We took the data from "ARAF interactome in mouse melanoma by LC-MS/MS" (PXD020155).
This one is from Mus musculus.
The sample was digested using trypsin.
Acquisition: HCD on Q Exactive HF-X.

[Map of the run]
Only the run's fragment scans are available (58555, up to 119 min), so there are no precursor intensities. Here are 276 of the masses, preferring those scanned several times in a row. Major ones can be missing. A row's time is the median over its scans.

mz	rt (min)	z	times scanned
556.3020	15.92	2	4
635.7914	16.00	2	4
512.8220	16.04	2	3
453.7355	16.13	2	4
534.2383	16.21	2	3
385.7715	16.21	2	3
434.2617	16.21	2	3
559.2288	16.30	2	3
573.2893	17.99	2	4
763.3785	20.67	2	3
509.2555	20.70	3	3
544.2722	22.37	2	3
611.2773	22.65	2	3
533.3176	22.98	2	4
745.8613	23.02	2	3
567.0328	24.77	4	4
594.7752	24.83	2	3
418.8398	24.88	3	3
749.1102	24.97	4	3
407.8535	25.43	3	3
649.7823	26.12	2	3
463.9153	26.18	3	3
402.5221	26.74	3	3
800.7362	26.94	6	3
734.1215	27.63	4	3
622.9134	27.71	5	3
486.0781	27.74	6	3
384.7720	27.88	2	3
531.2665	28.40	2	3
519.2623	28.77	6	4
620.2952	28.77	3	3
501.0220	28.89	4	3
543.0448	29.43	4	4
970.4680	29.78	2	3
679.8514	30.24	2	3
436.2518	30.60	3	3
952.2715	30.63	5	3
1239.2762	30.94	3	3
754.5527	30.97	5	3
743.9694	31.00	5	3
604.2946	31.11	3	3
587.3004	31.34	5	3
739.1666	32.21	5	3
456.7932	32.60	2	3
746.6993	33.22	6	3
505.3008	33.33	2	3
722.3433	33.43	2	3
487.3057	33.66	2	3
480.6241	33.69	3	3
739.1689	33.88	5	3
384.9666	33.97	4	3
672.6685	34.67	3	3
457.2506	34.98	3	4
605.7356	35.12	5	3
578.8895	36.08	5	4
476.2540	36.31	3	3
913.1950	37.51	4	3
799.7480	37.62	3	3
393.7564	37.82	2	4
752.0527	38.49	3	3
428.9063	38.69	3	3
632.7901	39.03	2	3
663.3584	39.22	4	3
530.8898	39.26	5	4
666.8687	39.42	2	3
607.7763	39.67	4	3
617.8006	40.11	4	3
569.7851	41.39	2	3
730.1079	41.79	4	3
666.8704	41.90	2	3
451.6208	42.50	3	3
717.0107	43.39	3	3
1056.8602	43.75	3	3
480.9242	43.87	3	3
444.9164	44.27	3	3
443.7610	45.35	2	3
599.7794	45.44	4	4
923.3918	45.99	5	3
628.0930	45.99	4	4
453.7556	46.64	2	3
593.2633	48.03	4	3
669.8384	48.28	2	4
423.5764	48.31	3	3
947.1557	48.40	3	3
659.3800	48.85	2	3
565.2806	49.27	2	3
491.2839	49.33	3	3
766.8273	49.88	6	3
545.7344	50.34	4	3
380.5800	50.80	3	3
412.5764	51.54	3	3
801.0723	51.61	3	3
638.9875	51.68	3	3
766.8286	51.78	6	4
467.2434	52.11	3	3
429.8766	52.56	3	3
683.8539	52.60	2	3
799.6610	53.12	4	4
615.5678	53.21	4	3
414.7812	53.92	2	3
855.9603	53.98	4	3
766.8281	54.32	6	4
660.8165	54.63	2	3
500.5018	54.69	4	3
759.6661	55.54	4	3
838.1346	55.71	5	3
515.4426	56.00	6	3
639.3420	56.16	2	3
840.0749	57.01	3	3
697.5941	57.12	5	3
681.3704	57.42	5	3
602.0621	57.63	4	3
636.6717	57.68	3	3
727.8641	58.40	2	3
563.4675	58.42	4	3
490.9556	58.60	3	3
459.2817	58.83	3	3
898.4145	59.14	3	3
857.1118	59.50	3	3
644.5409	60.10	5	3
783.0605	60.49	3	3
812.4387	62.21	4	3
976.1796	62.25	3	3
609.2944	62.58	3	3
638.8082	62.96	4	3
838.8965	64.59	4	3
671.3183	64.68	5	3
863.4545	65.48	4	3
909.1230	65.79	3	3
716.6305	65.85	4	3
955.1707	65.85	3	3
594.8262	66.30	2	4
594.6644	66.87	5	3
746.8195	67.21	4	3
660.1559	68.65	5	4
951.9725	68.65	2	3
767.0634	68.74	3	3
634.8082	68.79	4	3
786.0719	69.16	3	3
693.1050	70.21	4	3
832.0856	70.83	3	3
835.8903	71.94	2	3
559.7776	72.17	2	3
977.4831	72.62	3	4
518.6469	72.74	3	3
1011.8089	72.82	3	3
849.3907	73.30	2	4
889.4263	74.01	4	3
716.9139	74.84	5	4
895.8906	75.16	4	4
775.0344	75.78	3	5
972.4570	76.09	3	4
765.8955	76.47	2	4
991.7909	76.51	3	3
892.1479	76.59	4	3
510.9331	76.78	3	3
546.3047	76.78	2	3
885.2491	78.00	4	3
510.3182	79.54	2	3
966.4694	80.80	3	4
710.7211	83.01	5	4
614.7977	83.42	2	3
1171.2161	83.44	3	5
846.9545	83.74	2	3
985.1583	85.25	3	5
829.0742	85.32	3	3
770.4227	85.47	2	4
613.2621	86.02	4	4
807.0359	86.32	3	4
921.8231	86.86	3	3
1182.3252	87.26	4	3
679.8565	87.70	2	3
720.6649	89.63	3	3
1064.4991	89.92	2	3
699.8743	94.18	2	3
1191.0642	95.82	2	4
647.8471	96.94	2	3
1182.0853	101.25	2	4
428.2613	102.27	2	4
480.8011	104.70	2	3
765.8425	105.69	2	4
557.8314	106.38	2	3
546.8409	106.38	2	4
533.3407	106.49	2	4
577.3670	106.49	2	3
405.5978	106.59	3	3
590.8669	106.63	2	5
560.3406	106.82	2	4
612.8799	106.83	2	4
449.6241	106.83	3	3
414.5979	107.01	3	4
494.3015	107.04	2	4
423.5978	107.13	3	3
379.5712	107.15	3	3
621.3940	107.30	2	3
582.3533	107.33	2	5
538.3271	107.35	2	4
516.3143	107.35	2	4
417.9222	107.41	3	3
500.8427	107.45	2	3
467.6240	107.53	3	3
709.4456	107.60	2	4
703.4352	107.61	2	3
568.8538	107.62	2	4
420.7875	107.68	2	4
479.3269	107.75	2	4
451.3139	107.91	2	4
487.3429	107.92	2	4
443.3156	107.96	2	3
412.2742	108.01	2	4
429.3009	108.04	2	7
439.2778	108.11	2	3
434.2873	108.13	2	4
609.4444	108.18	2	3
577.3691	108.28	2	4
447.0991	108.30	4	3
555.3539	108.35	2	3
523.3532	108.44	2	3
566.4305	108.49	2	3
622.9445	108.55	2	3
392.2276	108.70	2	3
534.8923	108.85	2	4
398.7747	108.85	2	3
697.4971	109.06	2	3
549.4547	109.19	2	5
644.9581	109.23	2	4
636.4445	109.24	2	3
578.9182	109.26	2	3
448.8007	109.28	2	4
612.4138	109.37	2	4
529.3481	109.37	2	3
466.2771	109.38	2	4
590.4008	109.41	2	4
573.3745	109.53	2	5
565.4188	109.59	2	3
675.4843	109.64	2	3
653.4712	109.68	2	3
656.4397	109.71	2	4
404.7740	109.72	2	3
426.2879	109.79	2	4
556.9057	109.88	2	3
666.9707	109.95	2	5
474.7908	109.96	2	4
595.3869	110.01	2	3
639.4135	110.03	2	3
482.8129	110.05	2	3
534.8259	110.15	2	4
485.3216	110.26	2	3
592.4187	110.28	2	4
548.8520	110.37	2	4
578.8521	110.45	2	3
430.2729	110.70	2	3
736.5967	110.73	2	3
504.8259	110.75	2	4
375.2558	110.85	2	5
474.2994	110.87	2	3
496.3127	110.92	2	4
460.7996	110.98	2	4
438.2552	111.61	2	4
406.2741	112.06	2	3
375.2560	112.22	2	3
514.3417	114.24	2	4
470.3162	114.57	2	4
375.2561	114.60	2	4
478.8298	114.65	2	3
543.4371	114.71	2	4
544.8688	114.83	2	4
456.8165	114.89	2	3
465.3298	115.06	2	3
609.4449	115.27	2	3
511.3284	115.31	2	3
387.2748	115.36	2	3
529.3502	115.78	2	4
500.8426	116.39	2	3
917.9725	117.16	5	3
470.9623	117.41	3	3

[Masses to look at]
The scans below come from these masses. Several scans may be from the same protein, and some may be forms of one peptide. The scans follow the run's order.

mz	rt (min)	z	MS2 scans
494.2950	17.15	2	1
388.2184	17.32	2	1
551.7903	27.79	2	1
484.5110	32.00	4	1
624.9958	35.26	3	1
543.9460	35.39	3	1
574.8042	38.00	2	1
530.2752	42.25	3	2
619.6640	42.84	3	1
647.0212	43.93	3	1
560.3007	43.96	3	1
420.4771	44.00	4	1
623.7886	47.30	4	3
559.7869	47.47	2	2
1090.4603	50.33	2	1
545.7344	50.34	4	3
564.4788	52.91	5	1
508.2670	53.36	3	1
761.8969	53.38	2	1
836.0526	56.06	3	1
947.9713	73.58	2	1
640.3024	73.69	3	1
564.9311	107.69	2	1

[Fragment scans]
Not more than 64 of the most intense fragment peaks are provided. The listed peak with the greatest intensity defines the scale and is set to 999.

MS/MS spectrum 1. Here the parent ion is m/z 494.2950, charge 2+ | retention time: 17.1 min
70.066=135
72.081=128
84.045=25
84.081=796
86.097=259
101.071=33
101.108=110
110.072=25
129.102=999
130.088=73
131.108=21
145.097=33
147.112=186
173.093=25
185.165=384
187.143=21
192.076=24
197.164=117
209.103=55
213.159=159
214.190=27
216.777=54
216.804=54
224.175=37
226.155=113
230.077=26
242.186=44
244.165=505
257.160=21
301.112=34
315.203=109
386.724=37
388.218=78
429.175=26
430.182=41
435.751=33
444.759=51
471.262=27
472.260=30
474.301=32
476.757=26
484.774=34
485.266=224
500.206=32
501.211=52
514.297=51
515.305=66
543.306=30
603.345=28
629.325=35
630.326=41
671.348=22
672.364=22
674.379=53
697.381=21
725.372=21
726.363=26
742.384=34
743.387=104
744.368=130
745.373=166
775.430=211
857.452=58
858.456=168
Annotation:
72.081 → V immonium
84.045 → E-H2O immonium
84.081 → K-NH3 immonium
86.097 → L/I immonium
101.071 → Q immonium
101.108 → K immonium
129.102 → y1-H2O
130.088 → y1-NH3
147.112 → y1
185.165 → a2
213.159 → b2
388.218 → y7++
435.751 → y8-H2O++
444.759 → y8++
474.301 → y4
603.345 → y5
674.379 → y6
775.430 → y7
Proposed peptide: VLTAEQKAK - 99%

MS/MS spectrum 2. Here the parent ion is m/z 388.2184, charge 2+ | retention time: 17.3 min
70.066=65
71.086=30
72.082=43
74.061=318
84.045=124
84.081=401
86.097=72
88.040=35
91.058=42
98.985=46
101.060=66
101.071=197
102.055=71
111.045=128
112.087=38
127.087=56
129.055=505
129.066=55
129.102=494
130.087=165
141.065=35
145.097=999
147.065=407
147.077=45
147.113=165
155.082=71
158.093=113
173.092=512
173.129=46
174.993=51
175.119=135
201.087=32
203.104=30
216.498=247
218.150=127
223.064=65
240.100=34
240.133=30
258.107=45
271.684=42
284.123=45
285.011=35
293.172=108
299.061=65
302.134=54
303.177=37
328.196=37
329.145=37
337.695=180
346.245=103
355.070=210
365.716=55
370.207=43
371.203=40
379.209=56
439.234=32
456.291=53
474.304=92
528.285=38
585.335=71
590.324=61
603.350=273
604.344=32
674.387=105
Against scan 1, the neutral mass is about 212.15 Da lighter. The peaks in common include that scan's y1, y4, y5 and y6.
Annotation:
74.061 → a1
84.045 → E-H2O immonium
84.081 → K-NH3 immonium
101.071 → Q immonium
102.055 → E immonium
129.102 → y1-H2O
130.087 → y1-NH3
145.097 → a2
147.113 → y1
155.082 → b2-H2O
173.092 → b2
201.087 → int(AE)
218.150 → y2
240.100 → int(EQ-H2O)
258.107 → int(EQ)
284.123 → b3-H2O
293.172 → y5-H2O++
302.134 → b3
328.196 → int(QKA)
329.145 → int(AEQ)
337.695 → y6++
346.245 → y3
456.291 → y4-H2O
474.304 → y4
585.335 → y5-H2O
603.350 → y5
674.387 → y6
Proposed peptide: TAEQKAK - 99%

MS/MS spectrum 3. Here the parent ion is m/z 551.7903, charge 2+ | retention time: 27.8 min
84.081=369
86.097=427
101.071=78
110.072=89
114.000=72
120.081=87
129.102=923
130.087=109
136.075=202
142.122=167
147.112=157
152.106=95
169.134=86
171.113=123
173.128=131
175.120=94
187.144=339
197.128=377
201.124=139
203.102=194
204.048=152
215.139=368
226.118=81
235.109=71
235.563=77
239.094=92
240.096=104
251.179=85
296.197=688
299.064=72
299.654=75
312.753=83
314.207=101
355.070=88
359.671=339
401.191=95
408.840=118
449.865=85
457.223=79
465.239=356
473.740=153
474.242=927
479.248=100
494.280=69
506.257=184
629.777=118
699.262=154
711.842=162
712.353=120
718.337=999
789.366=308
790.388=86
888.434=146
Annotation:
84.081 → K-NH3 immonium
86.097 → L/I immonium
101.071 → Q immonium
129.102 → y1-H2O
130.087 → y1-NH3
147.112 → y1
171.113 → int(VA)
173.128 → int(TV-CO)
187.144 → a2
197.128 → b2-H2O
201.124 → int(TV)
215.139 → b2
296.197 → b3-H2O
314.207 → b3
359.671 → y7++
506.257 → y5
718.337 → y7
789.366 → y8
888.434 → y9
Proposed peptide: LTVAPDGSQSK - 99%

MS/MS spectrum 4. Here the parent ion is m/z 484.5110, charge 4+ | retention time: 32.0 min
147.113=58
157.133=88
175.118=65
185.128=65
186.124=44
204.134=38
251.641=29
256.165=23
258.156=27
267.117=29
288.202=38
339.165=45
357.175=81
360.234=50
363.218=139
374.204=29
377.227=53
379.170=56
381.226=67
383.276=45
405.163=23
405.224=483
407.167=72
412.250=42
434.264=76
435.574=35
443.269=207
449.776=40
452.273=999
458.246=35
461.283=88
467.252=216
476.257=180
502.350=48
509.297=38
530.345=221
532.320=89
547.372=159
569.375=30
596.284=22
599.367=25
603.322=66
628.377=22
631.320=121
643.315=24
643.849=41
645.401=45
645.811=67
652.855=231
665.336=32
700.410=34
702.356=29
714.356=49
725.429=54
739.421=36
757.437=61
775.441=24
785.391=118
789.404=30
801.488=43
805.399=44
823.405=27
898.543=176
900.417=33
Annotation:
175.118 → y1
251.641 → b4++
258.156 → b2
360.234 → y3
377.227 → a3
405.224 → b3
407.167 → int(PGDH)
435.574 → y13+++
443.269 → y4-H2O
449.776 → y9++
461.283 → y4
509.297 → y10-H2O++
532.320 → y5
596.284 → b11++
603.322 → a5
628.377 → y6-NH3
631.320 → b5
643.849 → y13-H2O++
645.401 → y6
645.811 → b12++
652.855 → y13++
702.356 → b13++
785.391 → b7
801.488 → y8
898.543 → y9
900.417 → b8
Proposed peptide: RTFPEPGDHPGVLATGKR - 99%
Likely interfering peptide: ALAAFDPHK (2+, m/z 485.26): y1 147.113, b2 185.128, b3 256.165, y3 381.226, y5 643.315, y6 714.356, b8 823.405

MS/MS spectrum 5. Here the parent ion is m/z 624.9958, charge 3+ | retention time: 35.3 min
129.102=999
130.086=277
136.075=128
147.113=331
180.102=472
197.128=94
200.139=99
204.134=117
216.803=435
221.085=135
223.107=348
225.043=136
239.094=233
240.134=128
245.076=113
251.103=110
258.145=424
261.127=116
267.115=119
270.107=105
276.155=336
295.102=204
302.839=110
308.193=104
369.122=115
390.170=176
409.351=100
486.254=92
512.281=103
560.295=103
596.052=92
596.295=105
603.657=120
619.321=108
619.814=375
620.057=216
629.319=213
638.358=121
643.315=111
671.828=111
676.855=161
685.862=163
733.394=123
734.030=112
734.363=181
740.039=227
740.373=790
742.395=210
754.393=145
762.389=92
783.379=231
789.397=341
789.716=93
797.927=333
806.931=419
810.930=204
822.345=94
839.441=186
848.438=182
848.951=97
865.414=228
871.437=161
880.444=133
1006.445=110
Annotation:
197.128 → b2-CH4SO
261.127 → b2
308.193 → y4++
390.170 → b3
603.657 → p-CH4SO+++
619.321 → p-NH3+++
629.319 → y10++
676.855 → y11-H2O++
685.862 → y11++
733.394 → y12-H2O++
742.395 → y12++
797.927 → y13-H2O++
806.931 → y13++
871.437 → y14-H2O++
880.444 → y14++
Proposed peptide: IM[+15.9949]ELLGQNEVDRRQR - 90%

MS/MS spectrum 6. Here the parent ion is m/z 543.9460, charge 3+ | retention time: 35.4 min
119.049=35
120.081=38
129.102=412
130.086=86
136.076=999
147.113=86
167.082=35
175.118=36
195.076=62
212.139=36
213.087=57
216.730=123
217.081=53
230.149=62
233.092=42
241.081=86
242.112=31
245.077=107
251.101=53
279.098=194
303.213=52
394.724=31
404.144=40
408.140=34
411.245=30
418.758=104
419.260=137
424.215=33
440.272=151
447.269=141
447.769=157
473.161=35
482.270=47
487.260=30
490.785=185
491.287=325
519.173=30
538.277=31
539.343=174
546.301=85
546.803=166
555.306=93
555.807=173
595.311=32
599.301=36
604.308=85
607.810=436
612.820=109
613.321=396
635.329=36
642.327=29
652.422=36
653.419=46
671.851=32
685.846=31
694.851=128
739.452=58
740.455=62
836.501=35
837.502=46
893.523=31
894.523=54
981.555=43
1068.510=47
Annotation:
129.102 → y1-H2O
130.086 → y1-NH3
147.113 → y1
394.724 → y6++
538.277 → p-NH3+++
599.301 → y10-NH3++
607.810 → y10++
671.851 → y11++
Proposed peptide: ADTKPAEELRGWEK - 90%

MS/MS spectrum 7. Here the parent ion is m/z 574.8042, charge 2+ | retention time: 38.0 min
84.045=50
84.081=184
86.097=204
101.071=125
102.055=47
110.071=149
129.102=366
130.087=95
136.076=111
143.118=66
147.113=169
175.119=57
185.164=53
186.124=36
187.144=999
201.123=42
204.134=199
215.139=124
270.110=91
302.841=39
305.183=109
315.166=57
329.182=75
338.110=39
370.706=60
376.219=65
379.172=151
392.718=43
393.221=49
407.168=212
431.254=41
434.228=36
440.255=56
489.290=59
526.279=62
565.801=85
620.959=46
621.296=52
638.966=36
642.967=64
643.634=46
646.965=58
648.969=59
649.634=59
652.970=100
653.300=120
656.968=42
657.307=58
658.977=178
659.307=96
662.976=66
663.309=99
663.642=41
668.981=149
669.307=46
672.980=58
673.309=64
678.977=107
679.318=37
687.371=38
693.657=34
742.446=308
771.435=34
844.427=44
Annotation:
84.081 → K-NH3 immonium
86.097 → L/I immonium
110.071 → H immonium
129.102 → y1-H2O
130.087 → y1-NH3
147.113 → y1
186.124 → y2-H2O
204.134 → y2
270.110 → b3
305.183 → y3
376.219 → y4
379.172 → a4
407.168 → b4
431.254 → y9-H2O++
440.255 → y9++
526.279 → y11++
565.801 → p-H2O++
742.446 → y8
844.427 → b9
Proposed peptide: PGDHPGVLATGK - 99%

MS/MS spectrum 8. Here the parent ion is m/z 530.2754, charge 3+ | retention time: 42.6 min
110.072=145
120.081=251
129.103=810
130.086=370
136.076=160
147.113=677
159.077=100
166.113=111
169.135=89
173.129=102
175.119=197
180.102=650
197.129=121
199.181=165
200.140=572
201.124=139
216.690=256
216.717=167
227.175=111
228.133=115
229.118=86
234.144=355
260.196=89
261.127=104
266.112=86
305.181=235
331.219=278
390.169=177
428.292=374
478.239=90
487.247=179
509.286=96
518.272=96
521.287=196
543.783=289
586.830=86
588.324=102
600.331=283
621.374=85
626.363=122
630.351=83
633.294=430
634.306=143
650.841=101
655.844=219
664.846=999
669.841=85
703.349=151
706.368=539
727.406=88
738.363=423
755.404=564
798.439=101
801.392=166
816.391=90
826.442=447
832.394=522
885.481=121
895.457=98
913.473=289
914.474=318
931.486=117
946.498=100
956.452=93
Against scan 5, this peptide measures about 284.16 Da lighter. The peaks in common include that scan's b2 and b3. Shifted by that mass, divided by the ion's charge: scan 5's y4++ to 166.113 (y2++ here), y10++ to 487.247 (y8++ here), y11++ to 543.783 (y9++ here), y13++ to 664.846 (y11++ here), y14++ to 738.363 (y12++ here).
Annotation:
166.113 → y2++
175.119 → y1
197.129 → b2-CH4SO
261.127 → b2
331.219 → y2
390.169 → b3
478.239 → y8-H2O++
487.247 → y8++
543.783 → y9++
600.331 → y10++
655.844 → y11-H2O++
664.846 → y11++
706.368 → y12-CH4SO++
738.363 → y12++
956.452 → y8-NH3
Proposed peptide: IM[+15.9949]ELLGQNEVDRR - 99%

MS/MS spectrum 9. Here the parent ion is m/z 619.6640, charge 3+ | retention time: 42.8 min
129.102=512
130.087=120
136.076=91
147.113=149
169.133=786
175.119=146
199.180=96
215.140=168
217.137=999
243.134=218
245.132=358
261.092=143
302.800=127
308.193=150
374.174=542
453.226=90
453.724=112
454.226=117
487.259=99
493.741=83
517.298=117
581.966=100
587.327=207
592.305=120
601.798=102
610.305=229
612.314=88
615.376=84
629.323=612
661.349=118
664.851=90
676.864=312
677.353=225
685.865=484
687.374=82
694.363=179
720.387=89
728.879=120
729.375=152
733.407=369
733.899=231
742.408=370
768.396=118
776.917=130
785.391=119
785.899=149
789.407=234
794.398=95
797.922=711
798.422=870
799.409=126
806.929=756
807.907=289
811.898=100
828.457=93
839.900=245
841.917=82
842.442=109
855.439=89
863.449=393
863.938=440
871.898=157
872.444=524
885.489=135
Against scan 5, this peptide measures about 16.00 Da lighter. Recurring here: that scan's y4++, y10++, y11++, y12++ and y13++. Moved by the same mass, divided by the ion's charge: that scan's b2 to 245.132, b3 to 374.174, y14++ to 872.444.
Annotation:
175.119 → y1
215.140 → int(EL-CO)
217.137 → a2
243.134 → int(EL)
245.132 → b2
261.092 → int(ME)
308.193 → y4++
374.174 → b3
487.259 → b4
581.966 → y14+++
592.305 → y9-NH3++
615.376 → y4
629.323 → y10++
676.864 → y11-H2O++
677.353 → y11-NH3++
685.865 → y11++
733.407 → y12-H2O++
733.899 → y12-NH3++
742.408 → y12++
768.396 → b7-NH3
797.922 → y13-H2O++
798.422 → y13-NH3++
806.929 → y13++
863.449 → y14-H2O++
863.938 → y14-NH3++
872.444 → y14++
Proposed peptide: IMELLGQNEVDRRQR - 99%

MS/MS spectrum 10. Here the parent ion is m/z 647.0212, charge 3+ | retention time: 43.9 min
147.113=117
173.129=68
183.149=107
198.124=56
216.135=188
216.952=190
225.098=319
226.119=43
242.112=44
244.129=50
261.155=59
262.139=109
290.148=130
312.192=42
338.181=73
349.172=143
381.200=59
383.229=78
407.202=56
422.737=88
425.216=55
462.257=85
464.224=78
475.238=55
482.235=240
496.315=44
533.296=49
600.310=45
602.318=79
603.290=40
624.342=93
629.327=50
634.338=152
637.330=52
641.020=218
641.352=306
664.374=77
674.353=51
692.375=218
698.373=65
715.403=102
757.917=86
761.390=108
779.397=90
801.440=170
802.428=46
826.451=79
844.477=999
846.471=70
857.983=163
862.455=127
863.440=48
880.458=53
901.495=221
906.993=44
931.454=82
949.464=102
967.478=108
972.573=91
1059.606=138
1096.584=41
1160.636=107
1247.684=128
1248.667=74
Annotation:
147.113 → y1
198.124 → int(SK-H2O)
216.135 → int(SK)
225.098 → b2
242.112 → int(SGP)
244.129 → y2-H2O
262.139 → y2
290.148 → b6++
312.192 → int(PLT)
338.181 → b3
349.172 → y3
381.200 → b8-H2O++
383.229 → int(PLTA)
407.202 → b4-H2O
422.737 → y8++
425.216 → b4
462.257 → y4
464.224 → b5-H2O
475.238 → b10-H2O++
482.235 → b5
496.315 → int(PLTAL)
533.296 → y5
624.342 → y12++
634.338 → y6
641.020 → p-H2O+++
641.352 → p-NH3+++
664.374 → a7
674.353 → b7-H2O
692.375 → b7
757.917 → y15++
761.390 → b8-H2O
779.397 → b8
801.440 → y16++
826.451 → y8-H2O
844.477 → y8
857.983 → y17++
862.455 → b9-H2O
880.458 → b9
901.495 → y18++
949.464 → b10-H2O
967.478 → b10
972.573 → y9
1059.606 → y10
1160.636 → y11
1247.684 → y12
Proposed peptide: HSISGPISTSKPLTALSDK - 99%

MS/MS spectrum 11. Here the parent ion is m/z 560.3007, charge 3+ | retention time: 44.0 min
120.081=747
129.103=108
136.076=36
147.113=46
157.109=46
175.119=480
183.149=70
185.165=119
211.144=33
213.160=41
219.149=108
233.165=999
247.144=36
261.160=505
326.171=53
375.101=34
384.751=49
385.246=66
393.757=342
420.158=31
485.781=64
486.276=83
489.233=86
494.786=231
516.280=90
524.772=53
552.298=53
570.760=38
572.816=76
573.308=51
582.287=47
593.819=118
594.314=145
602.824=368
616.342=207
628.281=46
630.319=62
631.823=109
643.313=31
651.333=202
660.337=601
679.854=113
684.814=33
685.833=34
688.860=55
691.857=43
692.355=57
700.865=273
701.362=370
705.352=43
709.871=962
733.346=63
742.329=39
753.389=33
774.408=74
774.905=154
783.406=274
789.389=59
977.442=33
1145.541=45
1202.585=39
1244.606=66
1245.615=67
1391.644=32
Annotation:
120.081 → F immonium
157.109 → y1-H2O
175.119 → y1
219.149 → int(FV-CO)
233.165 → a2
247.144 → int(FV)
261.160 → b2
384.751 → y6-H2O++
385.246 → y6-NH3++
393.757 → y6++
485.781 → y8-H2O++
486.276 → y8-NH3++
494.786 → y8++
552.298 → y9++
593.819 → y10-H2O++
594.314 → y10-NH3++
602.824 → y10++
651.333 → y11-H2O++
660.337 → y11++
700.865 → y12-H2O++
701.362 → y12-NH3++
709.871 → y12++
774.408 → y13-H2O++
783.406 → y13++
1244.606 → b11-NH3
1245.615 → b11-NH3 isotope
Proposed peptide: LFVDTDSDVRLSRR - 99%

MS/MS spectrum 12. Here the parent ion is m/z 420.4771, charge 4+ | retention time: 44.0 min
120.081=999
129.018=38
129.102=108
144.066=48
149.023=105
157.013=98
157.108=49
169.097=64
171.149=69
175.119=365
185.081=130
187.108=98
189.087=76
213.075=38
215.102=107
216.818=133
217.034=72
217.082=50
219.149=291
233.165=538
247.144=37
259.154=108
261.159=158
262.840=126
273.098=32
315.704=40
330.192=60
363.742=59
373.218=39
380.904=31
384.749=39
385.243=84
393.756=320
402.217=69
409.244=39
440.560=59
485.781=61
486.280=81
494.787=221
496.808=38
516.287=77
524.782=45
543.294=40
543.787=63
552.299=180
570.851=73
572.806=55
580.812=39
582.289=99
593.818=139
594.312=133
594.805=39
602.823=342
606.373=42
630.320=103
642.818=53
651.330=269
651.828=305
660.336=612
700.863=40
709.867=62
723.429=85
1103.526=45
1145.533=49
Same neutral mass as scan 11, in a different charge state and at about the same time. Shared peaks include that scan's b2, y1, y6++, y8++, y9++, y10++, y11++ and y12++.
Annotation:
120.081 → F immonium
157.108 → y1-H2O
175.119 → y1
187.108 → int(VD-CO)
189.087 → int(DT-CO)
215.102 → int(VD)
217.082 → int(DT)
219.149 → int(FV-CO)
233.165 → a2
247.144 → int(FV)
261.159 → b2
262.840 → y6+++
330.192 → y8+++
384.749 → y6-H2O++
385.243 → y6-NH3++
393.756 → y6++
402.217 → y10+++
440.560 → y11+++
485.781 → y8-H2O++
494.787 → y8++
543.294 → y9-H2O++
543.787 → y9-NH3++
552.299 → y9++
593.818 → y10-H2O++
594.312 → y10-NH3++
602.823 → y10++
651.330 → y11-H2O++
651.828 → y11-NH3++
660.336 → y11++
700.863 → y12-H2O++
709.867 → y12++
Proposed peptide: LFVDTDSDVRLSRR - 99%

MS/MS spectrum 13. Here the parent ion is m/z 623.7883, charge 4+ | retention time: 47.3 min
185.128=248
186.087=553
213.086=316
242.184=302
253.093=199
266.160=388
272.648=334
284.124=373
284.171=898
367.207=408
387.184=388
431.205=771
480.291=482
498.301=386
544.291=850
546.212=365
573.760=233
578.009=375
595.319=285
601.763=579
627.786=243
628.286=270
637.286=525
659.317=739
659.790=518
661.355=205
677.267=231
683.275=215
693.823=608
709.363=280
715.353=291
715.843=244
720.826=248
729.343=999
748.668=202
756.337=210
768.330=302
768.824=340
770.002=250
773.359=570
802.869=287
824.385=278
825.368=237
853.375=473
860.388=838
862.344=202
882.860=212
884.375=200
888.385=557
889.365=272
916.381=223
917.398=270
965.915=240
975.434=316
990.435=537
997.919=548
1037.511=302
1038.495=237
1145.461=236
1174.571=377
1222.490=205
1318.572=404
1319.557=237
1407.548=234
Annotation:
185.128 → b2
186.087 → int(GQ)
213.086 → int(PD)
242.184 → int(LK)
253.093 → int(DH)
266.160 → y2-H2O
272.648 → y4++
284.124 → int(PDA)
284.171 → y2
367.207 → y3-CH4SO
387.184 → y6++
431.205 → y3
480.291 → b5-H2O
498.301 → b5
544.291 → y4
595.319 → y5-CH4SO
627.786 → y11-CH4SO++
628.286 → y11-CH4SO++ isotope
659.317 → y5
659.790 → y11++
661.355 → b6
693.823 → b12++
709.363 → y6-CH4SO
720.826 → b13-NH3++
729.343 → b13++
756.337 → y6-NH3
770.002 → y19+++
773.359 → y6
802.869 → b14++
824.385 → y7-CH4SO
860.388 → b15++
888.385 → y7
916.381 → y15++
917.398 → b16++
965.915 → b17-H2O++
997.919 → y16++
1037.511 → b9
1174.571 → b10
1318.572 → y11
Proposed peptide: ALKGQYNFDHPDAFDNDLM[+15.9949]HK - 99%

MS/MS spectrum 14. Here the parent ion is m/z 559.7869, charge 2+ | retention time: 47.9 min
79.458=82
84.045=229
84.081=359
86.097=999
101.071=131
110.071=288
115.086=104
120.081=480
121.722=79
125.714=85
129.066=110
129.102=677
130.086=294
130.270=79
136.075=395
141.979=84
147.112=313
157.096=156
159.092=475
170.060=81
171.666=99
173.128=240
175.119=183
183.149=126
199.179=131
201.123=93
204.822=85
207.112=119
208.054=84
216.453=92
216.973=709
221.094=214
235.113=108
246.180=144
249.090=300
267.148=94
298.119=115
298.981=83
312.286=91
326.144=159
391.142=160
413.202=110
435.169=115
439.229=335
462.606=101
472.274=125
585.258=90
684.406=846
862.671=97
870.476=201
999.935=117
Annotation:
84.081 → K-NH3 immonium
86.097 → L/I immonium
129.102 → y1-H2O
130.086 → y1-NH3
147.112 → y1
159.092 → W immonium
221.094 → a2
246.180 → y2
249.090 → b2
326.144 → int(PNN)
435.169 → b3
439.229 → int(PNNI)
684.406 → y6
870.476 → y7
Proposed peptide: M[+15.9949]TWPNNIVK - 99%

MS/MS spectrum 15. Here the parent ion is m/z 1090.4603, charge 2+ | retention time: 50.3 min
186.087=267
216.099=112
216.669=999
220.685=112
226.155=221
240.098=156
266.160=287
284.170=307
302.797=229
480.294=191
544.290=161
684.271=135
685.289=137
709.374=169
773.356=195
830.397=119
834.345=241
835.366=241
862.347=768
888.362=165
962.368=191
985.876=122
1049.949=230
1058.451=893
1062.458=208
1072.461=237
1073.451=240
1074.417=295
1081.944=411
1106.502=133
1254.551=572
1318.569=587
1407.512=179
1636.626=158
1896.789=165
Relative to scan 13, this peptide measures about 312.22 Da lighter. The peaks in common include scan 13's y2, y4, y6 and y11. Shifted by that mass: that scan's b5 to 186.087 (b2 here), b10 to 862.347 (b7 here).
Annotation:
186.087 → b2
266.160 → y2-H2O
284.170 → y2
480.294 → y4-CH4SO
544.290 → y4
773.356 → y6
834.345 → a7
862.347 → b7
1058.451 → p-CH4SO++
1074.417 → b9
1081.944 → p-NH3++
1318.569 → y11
1636.626 → b14
Proposed peptide: GQYNFDHPDAFDNDLM[+15.9949]HK - 90%

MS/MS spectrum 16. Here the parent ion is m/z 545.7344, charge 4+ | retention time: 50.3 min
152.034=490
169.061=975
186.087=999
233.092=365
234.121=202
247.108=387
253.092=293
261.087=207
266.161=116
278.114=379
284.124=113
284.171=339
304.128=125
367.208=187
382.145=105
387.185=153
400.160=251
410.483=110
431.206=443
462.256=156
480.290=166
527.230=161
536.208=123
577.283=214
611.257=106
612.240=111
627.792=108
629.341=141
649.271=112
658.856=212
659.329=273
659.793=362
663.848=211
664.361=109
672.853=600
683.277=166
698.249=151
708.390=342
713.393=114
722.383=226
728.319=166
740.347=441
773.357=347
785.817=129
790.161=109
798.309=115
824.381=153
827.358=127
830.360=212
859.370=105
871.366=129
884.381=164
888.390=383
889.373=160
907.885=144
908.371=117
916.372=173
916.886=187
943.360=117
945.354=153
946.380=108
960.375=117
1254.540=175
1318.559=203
The same neutral mass as scan 15, at another charge and at about the same time. The peaks in common include that scan's b2, y2, y6 and y11.
Annotation:
169.061 → b2-NH3
186.087 → b2
266.161 → y2-H2O
284.124 → int(PDA)
284.171 → y2
367.208 → y3-CH4SO
387.185 → y6++
400.160 → int(FDH)
431.206 → y3
480.290 → y4-CH4SO
611.257 → y10++
627.792 → y11-CH4SO++
659.329 → y5
659.793 → y11++
728.319 → y12++
773.357 → y6
859.370 → y14++
871.366 → y7-NH3
888.390 → y7
907.885 → y15-NH3++
916.372 → y15++
1318.559 → y11
Proposed peptide: GQYNFDHPDAFDNDLM[+15.9949]HK - 99%

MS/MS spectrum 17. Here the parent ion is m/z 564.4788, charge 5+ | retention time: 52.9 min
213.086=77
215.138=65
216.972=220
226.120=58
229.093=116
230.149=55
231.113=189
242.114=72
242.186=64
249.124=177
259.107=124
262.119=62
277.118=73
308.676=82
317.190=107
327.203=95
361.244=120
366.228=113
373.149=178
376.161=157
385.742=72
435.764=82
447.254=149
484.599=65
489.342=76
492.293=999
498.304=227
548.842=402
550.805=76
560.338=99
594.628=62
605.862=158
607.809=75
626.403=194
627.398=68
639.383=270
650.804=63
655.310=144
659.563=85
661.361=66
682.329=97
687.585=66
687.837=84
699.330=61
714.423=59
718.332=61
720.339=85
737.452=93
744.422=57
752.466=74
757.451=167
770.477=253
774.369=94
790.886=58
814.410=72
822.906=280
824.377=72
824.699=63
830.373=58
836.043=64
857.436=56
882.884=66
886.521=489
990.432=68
Against scan 13, the neutral mass is about 326.23 Da heavier. Recurring here: scan 13's b5 and b6. Moved by the same mass, divided by the ion's charge: scan 13's y3 to 757.451 (y6 here), y4++ to 435.764 (y7++ here), y11++ to 822.906 (y14++ here).
Annotation:
242.186 → y2-H2O
361.244 → y3
435.764 → y7++
489.342 → y4
498.304 → b5
594.628 → y15+++
607.809 → y10++
626.403 → y5
661.361 → b6
720.339 → b13-H2O++
757.451 → y6
774.369 → y13++
822.906 → y14++
836.043 → y21+++
Proposed peptide: ALKGQYNFDHPDAFDNDLMHKTLK - 99%

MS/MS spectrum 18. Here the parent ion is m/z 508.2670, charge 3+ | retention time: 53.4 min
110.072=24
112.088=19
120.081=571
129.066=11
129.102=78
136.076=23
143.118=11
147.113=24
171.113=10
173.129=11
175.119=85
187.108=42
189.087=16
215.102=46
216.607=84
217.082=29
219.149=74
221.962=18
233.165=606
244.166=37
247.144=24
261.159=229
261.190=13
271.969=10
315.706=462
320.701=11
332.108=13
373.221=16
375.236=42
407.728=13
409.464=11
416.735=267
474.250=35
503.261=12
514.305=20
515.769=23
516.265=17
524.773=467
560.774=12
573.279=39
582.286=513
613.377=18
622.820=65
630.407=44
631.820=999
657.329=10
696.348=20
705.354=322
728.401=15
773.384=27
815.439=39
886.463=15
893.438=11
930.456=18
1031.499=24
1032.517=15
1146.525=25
Against scan 12, the neutral mass is about 156.10 Da lighter. Recurring here: scan 12's b2 and y1. Moved by the same mass, divided by the ion's charge: that scan's y6++ to 315.706 (y5++ here), y8++ to 416.735 (y7++ here), y9++ to 474.250 (y8++ here), y10++ to 524.773 (y9++ here), y11++ to 582.286 (y10++ here).
Annotation:
112.088 → R-NH3 immonium
120.081 → F immonium
175.119 → y1
187.108 → int(VD-CO)
189.087 → int(DT-CO)
215.102 → int(VD)
217.082 → int(DT)
219.149 → int(FV-CO)
233.165 → a2
247.144 → int(FV)
261.159 → b2
315.706 → y5++
332.108 → int(DTD)
373.221 → y6++
375.236 → y3
407.728 → y7-H2O++
416.735 → y7++
474.250 → y8++
514.305 → y4-NH3
515.769 → y9-H2O++
516.265 → y9-NH3++
524.773 → y9++
573.279 → y10-H2O++
582.286 → y10++
613.377 → y5-NH3
630.407 → y5
631.820 → y11++
696.348 → y12-H2O++
705.354 → y12++
728.401 → y6-NH3
815.439 → y7-NH3
930.456 → y8-NH3
Proposed peptide: LFVDTDSDVRLSR - 99%

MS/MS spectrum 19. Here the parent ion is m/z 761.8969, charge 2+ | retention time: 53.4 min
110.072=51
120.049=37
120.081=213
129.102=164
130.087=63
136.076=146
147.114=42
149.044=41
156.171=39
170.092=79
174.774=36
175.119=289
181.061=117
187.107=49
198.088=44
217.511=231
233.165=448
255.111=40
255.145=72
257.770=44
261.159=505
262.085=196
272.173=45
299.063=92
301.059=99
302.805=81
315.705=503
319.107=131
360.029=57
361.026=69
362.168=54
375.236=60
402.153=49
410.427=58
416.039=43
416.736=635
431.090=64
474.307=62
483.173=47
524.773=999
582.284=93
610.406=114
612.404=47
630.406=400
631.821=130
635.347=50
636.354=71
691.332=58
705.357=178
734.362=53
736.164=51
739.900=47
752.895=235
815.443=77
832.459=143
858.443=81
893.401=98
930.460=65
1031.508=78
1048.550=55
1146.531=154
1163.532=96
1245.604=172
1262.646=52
Same neutral mass as scan 18, in a different charge state and at about the same time. Shared peaks include scan 18's y1, y3, y5, y7++, y9++, y10++, y11++ and y12++.
Annotation:
120.081 → F immonium
175.119 → y1
233.165 → a2
261.159 → b2
375.236 → y3
416.736 → y7++
524.773 → y9++
582.284 → y10++
612.404 → y5-H2O
630.406 → y5
631.821 → y11++
691.332 → b6
705.357 → y12++
752.895 → p-H2O++
815.443 → y7-NH3
832.459 → y7
893.401 → b8
930.460 → y8-NH3
1031.508 → y9-NH3
1048.550 → y9
1146.531 → y10-NH3
1245.604 → y11-NH3
1262.646 → y11
Proposed peptide: LFVDTDSDVRLSR - 99%

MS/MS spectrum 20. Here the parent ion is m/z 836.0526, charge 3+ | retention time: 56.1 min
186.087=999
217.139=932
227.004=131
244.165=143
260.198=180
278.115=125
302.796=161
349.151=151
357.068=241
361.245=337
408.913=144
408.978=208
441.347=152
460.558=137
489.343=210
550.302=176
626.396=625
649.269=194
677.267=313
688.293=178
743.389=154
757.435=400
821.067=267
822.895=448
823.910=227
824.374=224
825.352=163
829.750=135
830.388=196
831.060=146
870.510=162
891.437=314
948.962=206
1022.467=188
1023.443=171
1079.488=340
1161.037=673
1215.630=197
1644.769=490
Against scan 17, the neutral mass is about 312.22 Da lighter. The peaks in common include that scan's y3, y4, y5, y6 and y14++. Shifted by that mass: scan 17's b5 to 186.087 (b2 here).
Annotation:
186.087 → b2
260.198 → y2
278.115 → int(YN)
349.151 → b3
361.245 → y3
489.343 → y4
550.302 → y9++
626.396 → y5
757.435 → y6
822.895 → y14++
830.388 → p-NH3+++
870.510 → y7
891.437 → y15++
948.962 → y16++
1022.467 → y17++
1079.488 → y18++
1161.037 → y19++
Proposed peptide: GQYNFDHPDAFDNDLMHKTLK - 99%

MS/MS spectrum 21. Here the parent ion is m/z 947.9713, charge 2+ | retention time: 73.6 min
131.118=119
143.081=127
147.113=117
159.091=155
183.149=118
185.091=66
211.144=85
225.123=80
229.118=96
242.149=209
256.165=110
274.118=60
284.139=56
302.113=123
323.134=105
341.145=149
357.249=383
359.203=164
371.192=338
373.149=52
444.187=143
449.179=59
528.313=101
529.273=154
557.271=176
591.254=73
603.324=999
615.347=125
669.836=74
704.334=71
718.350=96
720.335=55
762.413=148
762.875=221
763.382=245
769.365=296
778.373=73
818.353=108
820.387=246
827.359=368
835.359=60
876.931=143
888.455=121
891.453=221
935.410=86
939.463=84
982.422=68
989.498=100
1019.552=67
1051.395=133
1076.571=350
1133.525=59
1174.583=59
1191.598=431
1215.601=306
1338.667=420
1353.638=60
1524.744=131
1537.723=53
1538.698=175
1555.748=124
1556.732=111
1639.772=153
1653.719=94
Annotation:
143.081 → b2
147.113 → y1
159.091 → W immonium
183.149 → int(PI-CO)
211.144 → int(PI)
229.118 → int(ID)
256.165 → b3
274.118 → int(DW-CO)
302.113 → int(DW)
357.249 → y3
371.192 → b4
449.179 → int(DWF)
528.313 → y5
529.273 → a5
557.271 → b5
615.347 → y6
669.836 → y12++
704.334 → b6
762.413 → y7
762.875 → y13++
763.382 → y13++ isotope
820.387 → y14++
876.931 → y15++
891.453 → y8
939.463 → p-NH3++
1019.552 → y9
1076.571 → y10
1133.525 → b10
1191.598 → y11
1338.667 → y12
1524.744 → y13
1538.698 → b14
1639.772 → y14
Proposed peptide: AAIDWFDGKEFSGNPIK - 99%

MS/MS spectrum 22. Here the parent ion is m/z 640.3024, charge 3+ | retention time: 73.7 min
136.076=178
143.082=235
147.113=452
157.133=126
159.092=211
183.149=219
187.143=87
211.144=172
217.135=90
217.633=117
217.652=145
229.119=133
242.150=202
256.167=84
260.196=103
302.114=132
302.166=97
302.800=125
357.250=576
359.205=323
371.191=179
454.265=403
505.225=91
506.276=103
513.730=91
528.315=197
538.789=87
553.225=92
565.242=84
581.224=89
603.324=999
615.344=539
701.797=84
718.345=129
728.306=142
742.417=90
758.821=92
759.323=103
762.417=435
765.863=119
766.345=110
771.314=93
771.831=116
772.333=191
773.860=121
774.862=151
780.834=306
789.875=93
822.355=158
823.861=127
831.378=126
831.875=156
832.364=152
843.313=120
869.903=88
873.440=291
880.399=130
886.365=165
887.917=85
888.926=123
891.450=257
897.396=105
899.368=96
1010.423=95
Annotation: none
Proposed peptide: unidentified

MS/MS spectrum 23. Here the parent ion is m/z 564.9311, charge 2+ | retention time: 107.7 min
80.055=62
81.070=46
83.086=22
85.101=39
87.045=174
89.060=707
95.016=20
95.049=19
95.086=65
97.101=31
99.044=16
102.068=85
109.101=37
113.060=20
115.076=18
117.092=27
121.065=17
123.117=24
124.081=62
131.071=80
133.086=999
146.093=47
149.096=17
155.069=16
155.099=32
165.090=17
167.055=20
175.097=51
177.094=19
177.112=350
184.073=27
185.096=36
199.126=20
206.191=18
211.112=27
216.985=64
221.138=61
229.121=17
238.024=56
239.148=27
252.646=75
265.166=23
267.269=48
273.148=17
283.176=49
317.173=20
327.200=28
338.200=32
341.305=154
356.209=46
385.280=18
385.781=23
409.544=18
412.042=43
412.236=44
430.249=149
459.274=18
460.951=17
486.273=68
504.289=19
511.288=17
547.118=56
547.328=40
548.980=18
Annotation: none
Proposed peptide: no confident match

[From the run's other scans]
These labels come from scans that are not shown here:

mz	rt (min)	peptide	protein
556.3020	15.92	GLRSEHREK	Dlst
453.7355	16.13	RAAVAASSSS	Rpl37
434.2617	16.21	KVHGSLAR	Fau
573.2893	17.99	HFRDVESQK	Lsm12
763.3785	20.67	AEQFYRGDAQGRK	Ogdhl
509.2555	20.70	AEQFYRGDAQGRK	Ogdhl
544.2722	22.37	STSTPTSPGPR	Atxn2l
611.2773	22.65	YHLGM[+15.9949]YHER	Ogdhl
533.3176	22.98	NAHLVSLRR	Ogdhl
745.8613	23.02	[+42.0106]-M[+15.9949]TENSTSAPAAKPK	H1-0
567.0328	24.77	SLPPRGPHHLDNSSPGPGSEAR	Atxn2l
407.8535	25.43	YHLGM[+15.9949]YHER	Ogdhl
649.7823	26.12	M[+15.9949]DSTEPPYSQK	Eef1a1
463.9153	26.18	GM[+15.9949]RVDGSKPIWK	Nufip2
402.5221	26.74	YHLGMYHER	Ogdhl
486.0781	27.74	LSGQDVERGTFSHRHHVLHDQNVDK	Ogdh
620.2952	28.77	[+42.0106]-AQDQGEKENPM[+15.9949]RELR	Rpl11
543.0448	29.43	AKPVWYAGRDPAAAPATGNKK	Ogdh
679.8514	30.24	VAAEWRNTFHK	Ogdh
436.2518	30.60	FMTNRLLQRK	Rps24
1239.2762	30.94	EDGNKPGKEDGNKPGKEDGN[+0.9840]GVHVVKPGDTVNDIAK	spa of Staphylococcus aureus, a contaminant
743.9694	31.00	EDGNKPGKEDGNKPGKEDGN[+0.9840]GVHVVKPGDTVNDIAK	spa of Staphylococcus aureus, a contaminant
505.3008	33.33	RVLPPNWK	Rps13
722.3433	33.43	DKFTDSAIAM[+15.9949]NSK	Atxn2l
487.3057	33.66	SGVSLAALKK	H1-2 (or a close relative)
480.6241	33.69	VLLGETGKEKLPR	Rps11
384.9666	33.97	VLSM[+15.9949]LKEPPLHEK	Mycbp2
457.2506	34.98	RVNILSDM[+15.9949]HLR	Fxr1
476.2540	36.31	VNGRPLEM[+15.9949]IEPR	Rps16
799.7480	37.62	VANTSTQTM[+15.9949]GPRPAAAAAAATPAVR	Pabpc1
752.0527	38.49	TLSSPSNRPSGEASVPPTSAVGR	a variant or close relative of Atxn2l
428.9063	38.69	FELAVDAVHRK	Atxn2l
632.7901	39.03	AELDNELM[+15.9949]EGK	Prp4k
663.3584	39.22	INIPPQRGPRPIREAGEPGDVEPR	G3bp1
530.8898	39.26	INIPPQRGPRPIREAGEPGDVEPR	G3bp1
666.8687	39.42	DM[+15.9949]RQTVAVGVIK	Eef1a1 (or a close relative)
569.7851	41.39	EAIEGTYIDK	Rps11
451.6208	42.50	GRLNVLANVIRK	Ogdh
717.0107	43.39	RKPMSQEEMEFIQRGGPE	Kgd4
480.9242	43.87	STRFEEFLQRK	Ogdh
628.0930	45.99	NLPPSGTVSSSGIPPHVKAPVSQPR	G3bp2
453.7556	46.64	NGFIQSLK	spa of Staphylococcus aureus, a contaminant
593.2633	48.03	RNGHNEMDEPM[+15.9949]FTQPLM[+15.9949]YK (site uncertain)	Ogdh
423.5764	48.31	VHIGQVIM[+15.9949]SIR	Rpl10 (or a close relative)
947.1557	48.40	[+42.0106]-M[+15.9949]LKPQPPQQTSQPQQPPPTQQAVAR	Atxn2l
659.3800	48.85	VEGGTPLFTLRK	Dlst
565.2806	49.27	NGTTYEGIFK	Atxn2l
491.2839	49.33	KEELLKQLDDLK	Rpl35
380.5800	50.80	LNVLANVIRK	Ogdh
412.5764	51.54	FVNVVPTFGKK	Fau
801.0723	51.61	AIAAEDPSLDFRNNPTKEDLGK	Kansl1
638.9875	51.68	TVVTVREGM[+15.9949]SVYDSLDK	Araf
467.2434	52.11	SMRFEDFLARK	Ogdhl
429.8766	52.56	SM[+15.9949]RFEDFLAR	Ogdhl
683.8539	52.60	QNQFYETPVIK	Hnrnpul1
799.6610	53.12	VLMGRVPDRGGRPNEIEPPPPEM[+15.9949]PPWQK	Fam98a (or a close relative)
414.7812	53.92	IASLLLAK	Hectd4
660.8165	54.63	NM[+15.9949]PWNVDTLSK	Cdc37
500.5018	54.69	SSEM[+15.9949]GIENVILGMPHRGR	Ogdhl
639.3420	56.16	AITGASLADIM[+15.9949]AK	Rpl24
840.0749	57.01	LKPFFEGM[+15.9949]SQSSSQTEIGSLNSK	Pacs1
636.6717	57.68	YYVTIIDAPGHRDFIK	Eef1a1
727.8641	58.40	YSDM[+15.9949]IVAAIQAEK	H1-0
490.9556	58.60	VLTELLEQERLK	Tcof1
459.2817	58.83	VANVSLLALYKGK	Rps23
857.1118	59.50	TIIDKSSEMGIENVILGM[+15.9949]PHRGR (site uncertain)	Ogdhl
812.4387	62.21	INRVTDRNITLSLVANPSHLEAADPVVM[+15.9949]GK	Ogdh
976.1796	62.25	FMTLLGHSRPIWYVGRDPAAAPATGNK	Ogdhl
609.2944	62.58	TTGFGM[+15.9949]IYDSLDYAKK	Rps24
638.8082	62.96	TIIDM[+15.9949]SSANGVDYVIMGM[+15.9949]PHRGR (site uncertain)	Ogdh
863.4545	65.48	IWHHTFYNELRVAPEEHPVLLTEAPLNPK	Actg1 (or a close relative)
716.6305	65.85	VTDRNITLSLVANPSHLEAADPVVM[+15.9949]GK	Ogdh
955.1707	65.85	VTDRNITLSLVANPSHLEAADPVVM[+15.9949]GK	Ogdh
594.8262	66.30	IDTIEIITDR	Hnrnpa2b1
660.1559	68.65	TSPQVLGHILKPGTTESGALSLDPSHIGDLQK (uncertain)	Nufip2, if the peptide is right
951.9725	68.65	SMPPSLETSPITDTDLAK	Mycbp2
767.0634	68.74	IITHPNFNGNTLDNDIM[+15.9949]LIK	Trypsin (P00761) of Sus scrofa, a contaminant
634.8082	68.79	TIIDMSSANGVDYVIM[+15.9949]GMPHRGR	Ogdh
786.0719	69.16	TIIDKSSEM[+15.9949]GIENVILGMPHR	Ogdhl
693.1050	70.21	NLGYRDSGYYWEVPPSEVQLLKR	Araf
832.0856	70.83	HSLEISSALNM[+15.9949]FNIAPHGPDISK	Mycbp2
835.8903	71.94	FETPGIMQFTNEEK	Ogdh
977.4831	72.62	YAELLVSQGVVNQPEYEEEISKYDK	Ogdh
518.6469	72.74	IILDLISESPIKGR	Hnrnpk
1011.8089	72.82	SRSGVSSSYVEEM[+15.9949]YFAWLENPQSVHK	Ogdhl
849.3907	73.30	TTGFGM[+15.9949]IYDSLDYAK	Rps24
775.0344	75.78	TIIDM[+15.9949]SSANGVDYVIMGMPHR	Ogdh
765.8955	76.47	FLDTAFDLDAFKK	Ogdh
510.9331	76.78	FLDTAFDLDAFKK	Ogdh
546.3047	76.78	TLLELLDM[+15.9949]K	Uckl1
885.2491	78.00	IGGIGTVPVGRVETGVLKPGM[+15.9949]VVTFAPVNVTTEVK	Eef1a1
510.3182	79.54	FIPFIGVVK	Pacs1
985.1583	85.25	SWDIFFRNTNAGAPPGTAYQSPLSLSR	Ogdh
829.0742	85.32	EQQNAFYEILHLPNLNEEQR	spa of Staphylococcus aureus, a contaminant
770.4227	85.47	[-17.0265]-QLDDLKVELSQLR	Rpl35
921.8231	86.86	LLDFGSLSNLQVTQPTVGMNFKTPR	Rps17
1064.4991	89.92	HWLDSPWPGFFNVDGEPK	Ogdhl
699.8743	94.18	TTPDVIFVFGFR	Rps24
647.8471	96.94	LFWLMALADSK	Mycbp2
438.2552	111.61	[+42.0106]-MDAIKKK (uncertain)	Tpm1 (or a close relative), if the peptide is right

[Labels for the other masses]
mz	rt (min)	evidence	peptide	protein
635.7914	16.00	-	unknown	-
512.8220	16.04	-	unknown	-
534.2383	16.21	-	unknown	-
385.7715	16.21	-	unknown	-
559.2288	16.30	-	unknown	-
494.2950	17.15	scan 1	VLTAEQKAK	Uck1
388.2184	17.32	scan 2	TAEQKAK	Uck1
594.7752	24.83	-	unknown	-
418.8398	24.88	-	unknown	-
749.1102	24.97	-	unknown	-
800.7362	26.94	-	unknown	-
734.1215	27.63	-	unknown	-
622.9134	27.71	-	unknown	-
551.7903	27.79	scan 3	LTVAPDGSQSK	Nkd1
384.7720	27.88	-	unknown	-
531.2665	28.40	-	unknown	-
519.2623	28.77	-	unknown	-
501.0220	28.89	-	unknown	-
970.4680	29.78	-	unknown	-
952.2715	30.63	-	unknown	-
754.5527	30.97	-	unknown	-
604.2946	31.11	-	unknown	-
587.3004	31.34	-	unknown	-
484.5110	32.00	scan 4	RTFPEPGDHPGVLATGKR	Uck1
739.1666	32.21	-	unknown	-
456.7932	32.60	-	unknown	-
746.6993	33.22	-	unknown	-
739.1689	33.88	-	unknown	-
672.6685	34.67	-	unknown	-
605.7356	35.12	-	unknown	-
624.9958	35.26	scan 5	IM[+15.9949]ELLGQNEVDRRQR	Uck1
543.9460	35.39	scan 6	ADTKPAEELRGWEK	Nkd1
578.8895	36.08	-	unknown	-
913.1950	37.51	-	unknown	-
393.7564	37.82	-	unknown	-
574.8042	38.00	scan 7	PGDHPGVLATGK	Uck1
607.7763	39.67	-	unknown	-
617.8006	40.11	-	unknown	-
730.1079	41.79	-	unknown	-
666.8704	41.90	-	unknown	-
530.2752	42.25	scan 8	IM[+15.9949]ELLGQNEVDRR	Uck1
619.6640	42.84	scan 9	IMELLGQNEVDRRQR	Uck1
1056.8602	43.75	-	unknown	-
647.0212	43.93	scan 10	HSISGPISTSKPLTALSDK	Specc1l
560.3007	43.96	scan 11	LFVDTDSDVRLSRR	Uck1
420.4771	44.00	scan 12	LFVDTDSDVRLSRR	Uck1
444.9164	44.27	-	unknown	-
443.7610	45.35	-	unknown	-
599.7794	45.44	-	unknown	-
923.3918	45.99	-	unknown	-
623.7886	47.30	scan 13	ALKGQYNFDHPDAFDNDLM[+15.9949]HK	Uck1
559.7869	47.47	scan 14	M[+15.9949]TWPNNIVK	Ash2l
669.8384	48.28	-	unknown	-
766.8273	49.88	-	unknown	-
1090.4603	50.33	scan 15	GQYNFDHPDAFDNDLM[+15.9949]HK	Uck1
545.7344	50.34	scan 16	GQYNFDHPDAFDNDLM[+15.9949]HK	Uck1
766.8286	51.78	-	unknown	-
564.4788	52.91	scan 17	ALKGQYNFDHPDAFDNDLMHKTLK	Uck1
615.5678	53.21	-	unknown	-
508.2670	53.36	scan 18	LFVDTDSDVRLSR	Uck1
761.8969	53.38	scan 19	LFVDTDSDVRLSR	Uck1
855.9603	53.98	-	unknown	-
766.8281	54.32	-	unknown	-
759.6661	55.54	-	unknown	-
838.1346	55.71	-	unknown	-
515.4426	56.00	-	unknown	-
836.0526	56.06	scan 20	GQYNFDHPDAFDNDLMHKTLK	Uck1
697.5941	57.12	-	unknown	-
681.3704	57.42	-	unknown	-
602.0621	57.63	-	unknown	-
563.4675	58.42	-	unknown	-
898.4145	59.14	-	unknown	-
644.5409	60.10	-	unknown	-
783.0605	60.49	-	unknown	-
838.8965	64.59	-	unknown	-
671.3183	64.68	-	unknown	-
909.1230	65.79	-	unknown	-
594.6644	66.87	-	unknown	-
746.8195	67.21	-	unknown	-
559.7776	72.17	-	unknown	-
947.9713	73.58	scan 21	AAIDWFDGKEFSGNPIK	Fus
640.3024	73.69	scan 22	unknown	-
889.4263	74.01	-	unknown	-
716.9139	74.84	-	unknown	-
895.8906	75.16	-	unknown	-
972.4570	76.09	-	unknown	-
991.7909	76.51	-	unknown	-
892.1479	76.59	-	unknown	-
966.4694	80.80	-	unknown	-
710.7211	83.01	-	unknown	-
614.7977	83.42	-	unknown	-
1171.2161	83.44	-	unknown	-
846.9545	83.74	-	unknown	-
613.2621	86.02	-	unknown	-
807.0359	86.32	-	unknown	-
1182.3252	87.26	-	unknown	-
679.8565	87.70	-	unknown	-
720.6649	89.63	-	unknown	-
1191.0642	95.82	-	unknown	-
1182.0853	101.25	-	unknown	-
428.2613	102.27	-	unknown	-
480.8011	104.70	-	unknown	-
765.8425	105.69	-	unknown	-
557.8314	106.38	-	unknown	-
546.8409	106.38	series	probably a PEG-type polymer or detergent, one of a series 44.026 Da apart in neutral mass	-
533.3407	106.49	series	probably a PEG-type polymer or detergent, one of a series 44.026 Da apart in neutral mass	-
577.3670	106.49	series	probably a PEG-type polymer or detergent, one of a series 44.026 Da apart in neutral mass	-
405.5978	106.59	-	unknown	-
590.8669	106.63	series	probably a PEG-type polymer or detergent, one of a series 44.026 Da apart in neutral mass	-
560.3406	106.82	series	probably a PEG-type polymer or detergent, one of a series 44.026 Da apart in neutral mass	-
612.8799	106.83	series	probably a PEG-type polymer or detergent, one of a series 44.026 Da apart in neutral mass	-
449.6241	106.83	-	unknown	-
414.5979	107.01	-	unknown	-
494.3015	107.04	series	probably a PEG-type polymer or detergent, one of a series 44.026 Da apart in neutral mass	-
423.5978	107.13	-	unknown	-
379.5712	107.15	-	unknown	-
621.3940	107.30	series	probably a PEG-type polymer or detergent, one of a series 44.026 Da apart in neutral mass	-
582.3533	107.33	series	probably a PEG-type polymer or detergent, one of a series 44.026 Da apart in neutral mass	-
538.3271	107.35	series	probably a PEG-type polymer or detergent, one of a series 44.026 Da apart in neutral mass	-
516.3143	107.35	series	probably a PEG-type polymer or detergent, one of a series 44.026 Da apart in neutral mass	-
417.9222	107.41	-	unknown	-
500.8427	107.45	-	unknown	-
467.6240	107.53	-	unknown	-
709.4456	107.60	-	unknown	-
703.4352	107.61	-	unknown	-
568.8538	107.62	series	probably a PEG-type polymer or detergent, one of a series 44.026 Da apart in neutral mass	-
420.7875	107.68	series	probably a PEG-type polymer or detergent, one of a series 44.026 Da apart in neutral mass	-
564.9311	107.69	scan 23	unknown	-
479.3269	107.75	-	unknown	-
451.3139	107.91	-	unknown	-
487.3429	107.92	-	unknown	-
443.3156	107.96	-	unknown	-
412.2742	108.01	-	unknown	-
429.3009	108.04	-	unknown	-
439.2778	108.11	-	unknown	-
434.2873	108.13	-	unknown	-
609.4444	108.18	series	probably a PEG-type polymer or detergent, one of a series 44.026 Da apart in neutral mass	-
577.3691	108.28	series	probably a PEG-type polymer or detergent, one of a series 44.026 Da apart in neutral mass	-
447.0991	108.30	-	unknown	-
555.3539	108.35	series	probably a PEG-type polymer or detergent, one of a series 44.026 Da apart in neutral mass	-
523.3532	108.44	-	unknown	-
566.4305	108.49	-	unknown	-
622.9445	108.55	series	probably a PEG-type polymer or detergent, one of a series 44.026 Da apart in neutral mass	-
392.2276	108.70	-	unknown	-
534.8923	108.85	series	probably a PEG-type polymer or detergent, one of a series 44.026 Da apart in neutral mass	-
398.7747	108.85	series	probably a PEG-type polymer or detergent, one of a series 44.026 Da apart in neutral mass	-
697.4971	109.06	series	probably a PEG-type polymer or detergent, one of a series 44.026 Da apart in neutral mass	-
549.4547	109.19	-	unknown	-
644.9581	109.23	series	probably a PEG-type polymer or detergent, one of a series 44.026 Da apart in neutral mass	-
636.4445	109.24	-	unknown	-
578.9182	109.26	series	probably a PEG-type polymer or detergent, one of a series 44.026 Da apart in neutral mass	-
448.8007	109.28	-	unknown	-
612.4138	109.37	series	probably a PEG-type polymer or detergent, one of a series 44.026 Da apart in neutral mass	-
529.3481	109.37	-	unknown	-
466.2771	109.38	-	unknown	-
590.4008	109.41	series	probably a PEG-type polymer or detergent, one of a series 44.026 Da apart in neutral mass	-
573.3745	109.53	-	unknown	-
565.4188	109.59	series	probably a PEG-type polymer or detergent, one of a series 44.026 Da apart in neutral mass	-
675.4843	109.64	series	probably a PEG-type polymer or detergent, one of a series 44.026 Da apart in neutral mass	-
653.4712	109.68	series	probably a PEG-type polymer or detergent, one of a series 44.026 Da apart in neutral mass	-
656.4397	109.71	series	probably a PEG-type polymer or detergent, one of a series 44.026 Da apart in neutral mass	-
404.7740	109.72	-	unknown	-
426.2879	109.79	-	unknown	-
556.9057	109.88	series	probably a PEG-type polymer or detergent, one of a series 44.026 Da apart in neutral mass	-
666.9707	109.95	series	probably a PEG-type polymer or detergent, one of a series 44.026 Da apart in neutral mass	-
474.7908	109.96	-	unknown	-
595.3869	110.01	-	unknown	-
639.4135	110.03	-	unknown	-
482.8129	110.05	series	probably a PEG-type polymer or detergent, one of a series 44.026 Da apart in neutral mass	-
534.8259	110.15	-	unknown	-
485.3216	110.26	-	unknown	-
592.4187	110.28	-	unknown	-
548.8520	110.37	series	probably a PEG-type polymer or detergent, one of a series 44.026 Da apart in neutral mass	-
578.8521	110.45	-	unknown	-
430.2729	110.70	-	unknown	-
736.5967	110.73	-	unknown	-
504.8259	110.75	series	probably a PEG-type polymer or detergent, one of a series 44.026 Da apart in neutral mass	-
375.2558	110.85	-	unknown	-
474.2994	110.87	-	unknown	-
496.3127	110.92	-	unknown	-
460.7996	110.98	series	probably a PEG-type polymer or detergent, one of a series 44.026 Da apart in neutral mass	-
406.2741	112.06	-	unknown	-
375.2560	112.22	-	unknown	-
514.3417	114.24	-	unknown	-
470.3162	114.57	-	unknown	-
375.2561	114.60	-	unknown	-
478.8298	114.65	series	probably a PEG-type polymer or detergent, one of a series 44.026 Da apart in neutral mass	-
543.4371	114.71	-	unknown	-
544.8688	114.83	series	probably a PEG-type polymer or detergent, one of a series 44.026 Da apart in neutral mass	-
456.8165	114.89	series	probably a PEG-type polymer or detergent, one of a series 44.026 Da apart in neutral mass	-
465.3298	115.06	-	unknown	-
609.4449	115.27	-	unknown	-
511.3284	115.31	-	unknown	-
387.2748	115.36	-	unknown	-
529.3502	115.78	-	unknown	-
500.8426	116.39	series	probably a PEG-type polymer or detergent, one of a series 44.026 Da apart in neutral mass	-
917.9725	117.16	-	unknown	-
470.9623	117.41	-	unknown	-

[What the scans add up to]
- Scans 1, 2, 4, 5, 7, 8, 9, 11, 12, 13, 15, 16, 17, 18, 19 and 20: 12 peptides of Uridine-cytidine kinase 1 (Uck1, P52623). These scans cover residues 43-57, 70-102, 156-169 and 250-267 of its 277 residues.
- Scans 3 and 6: 2 peptides of Protein naked cuticle homolog 1 (Nkd1, Q99MH6). These scans cover residues 185-195 and 212-225 of its 471 residues.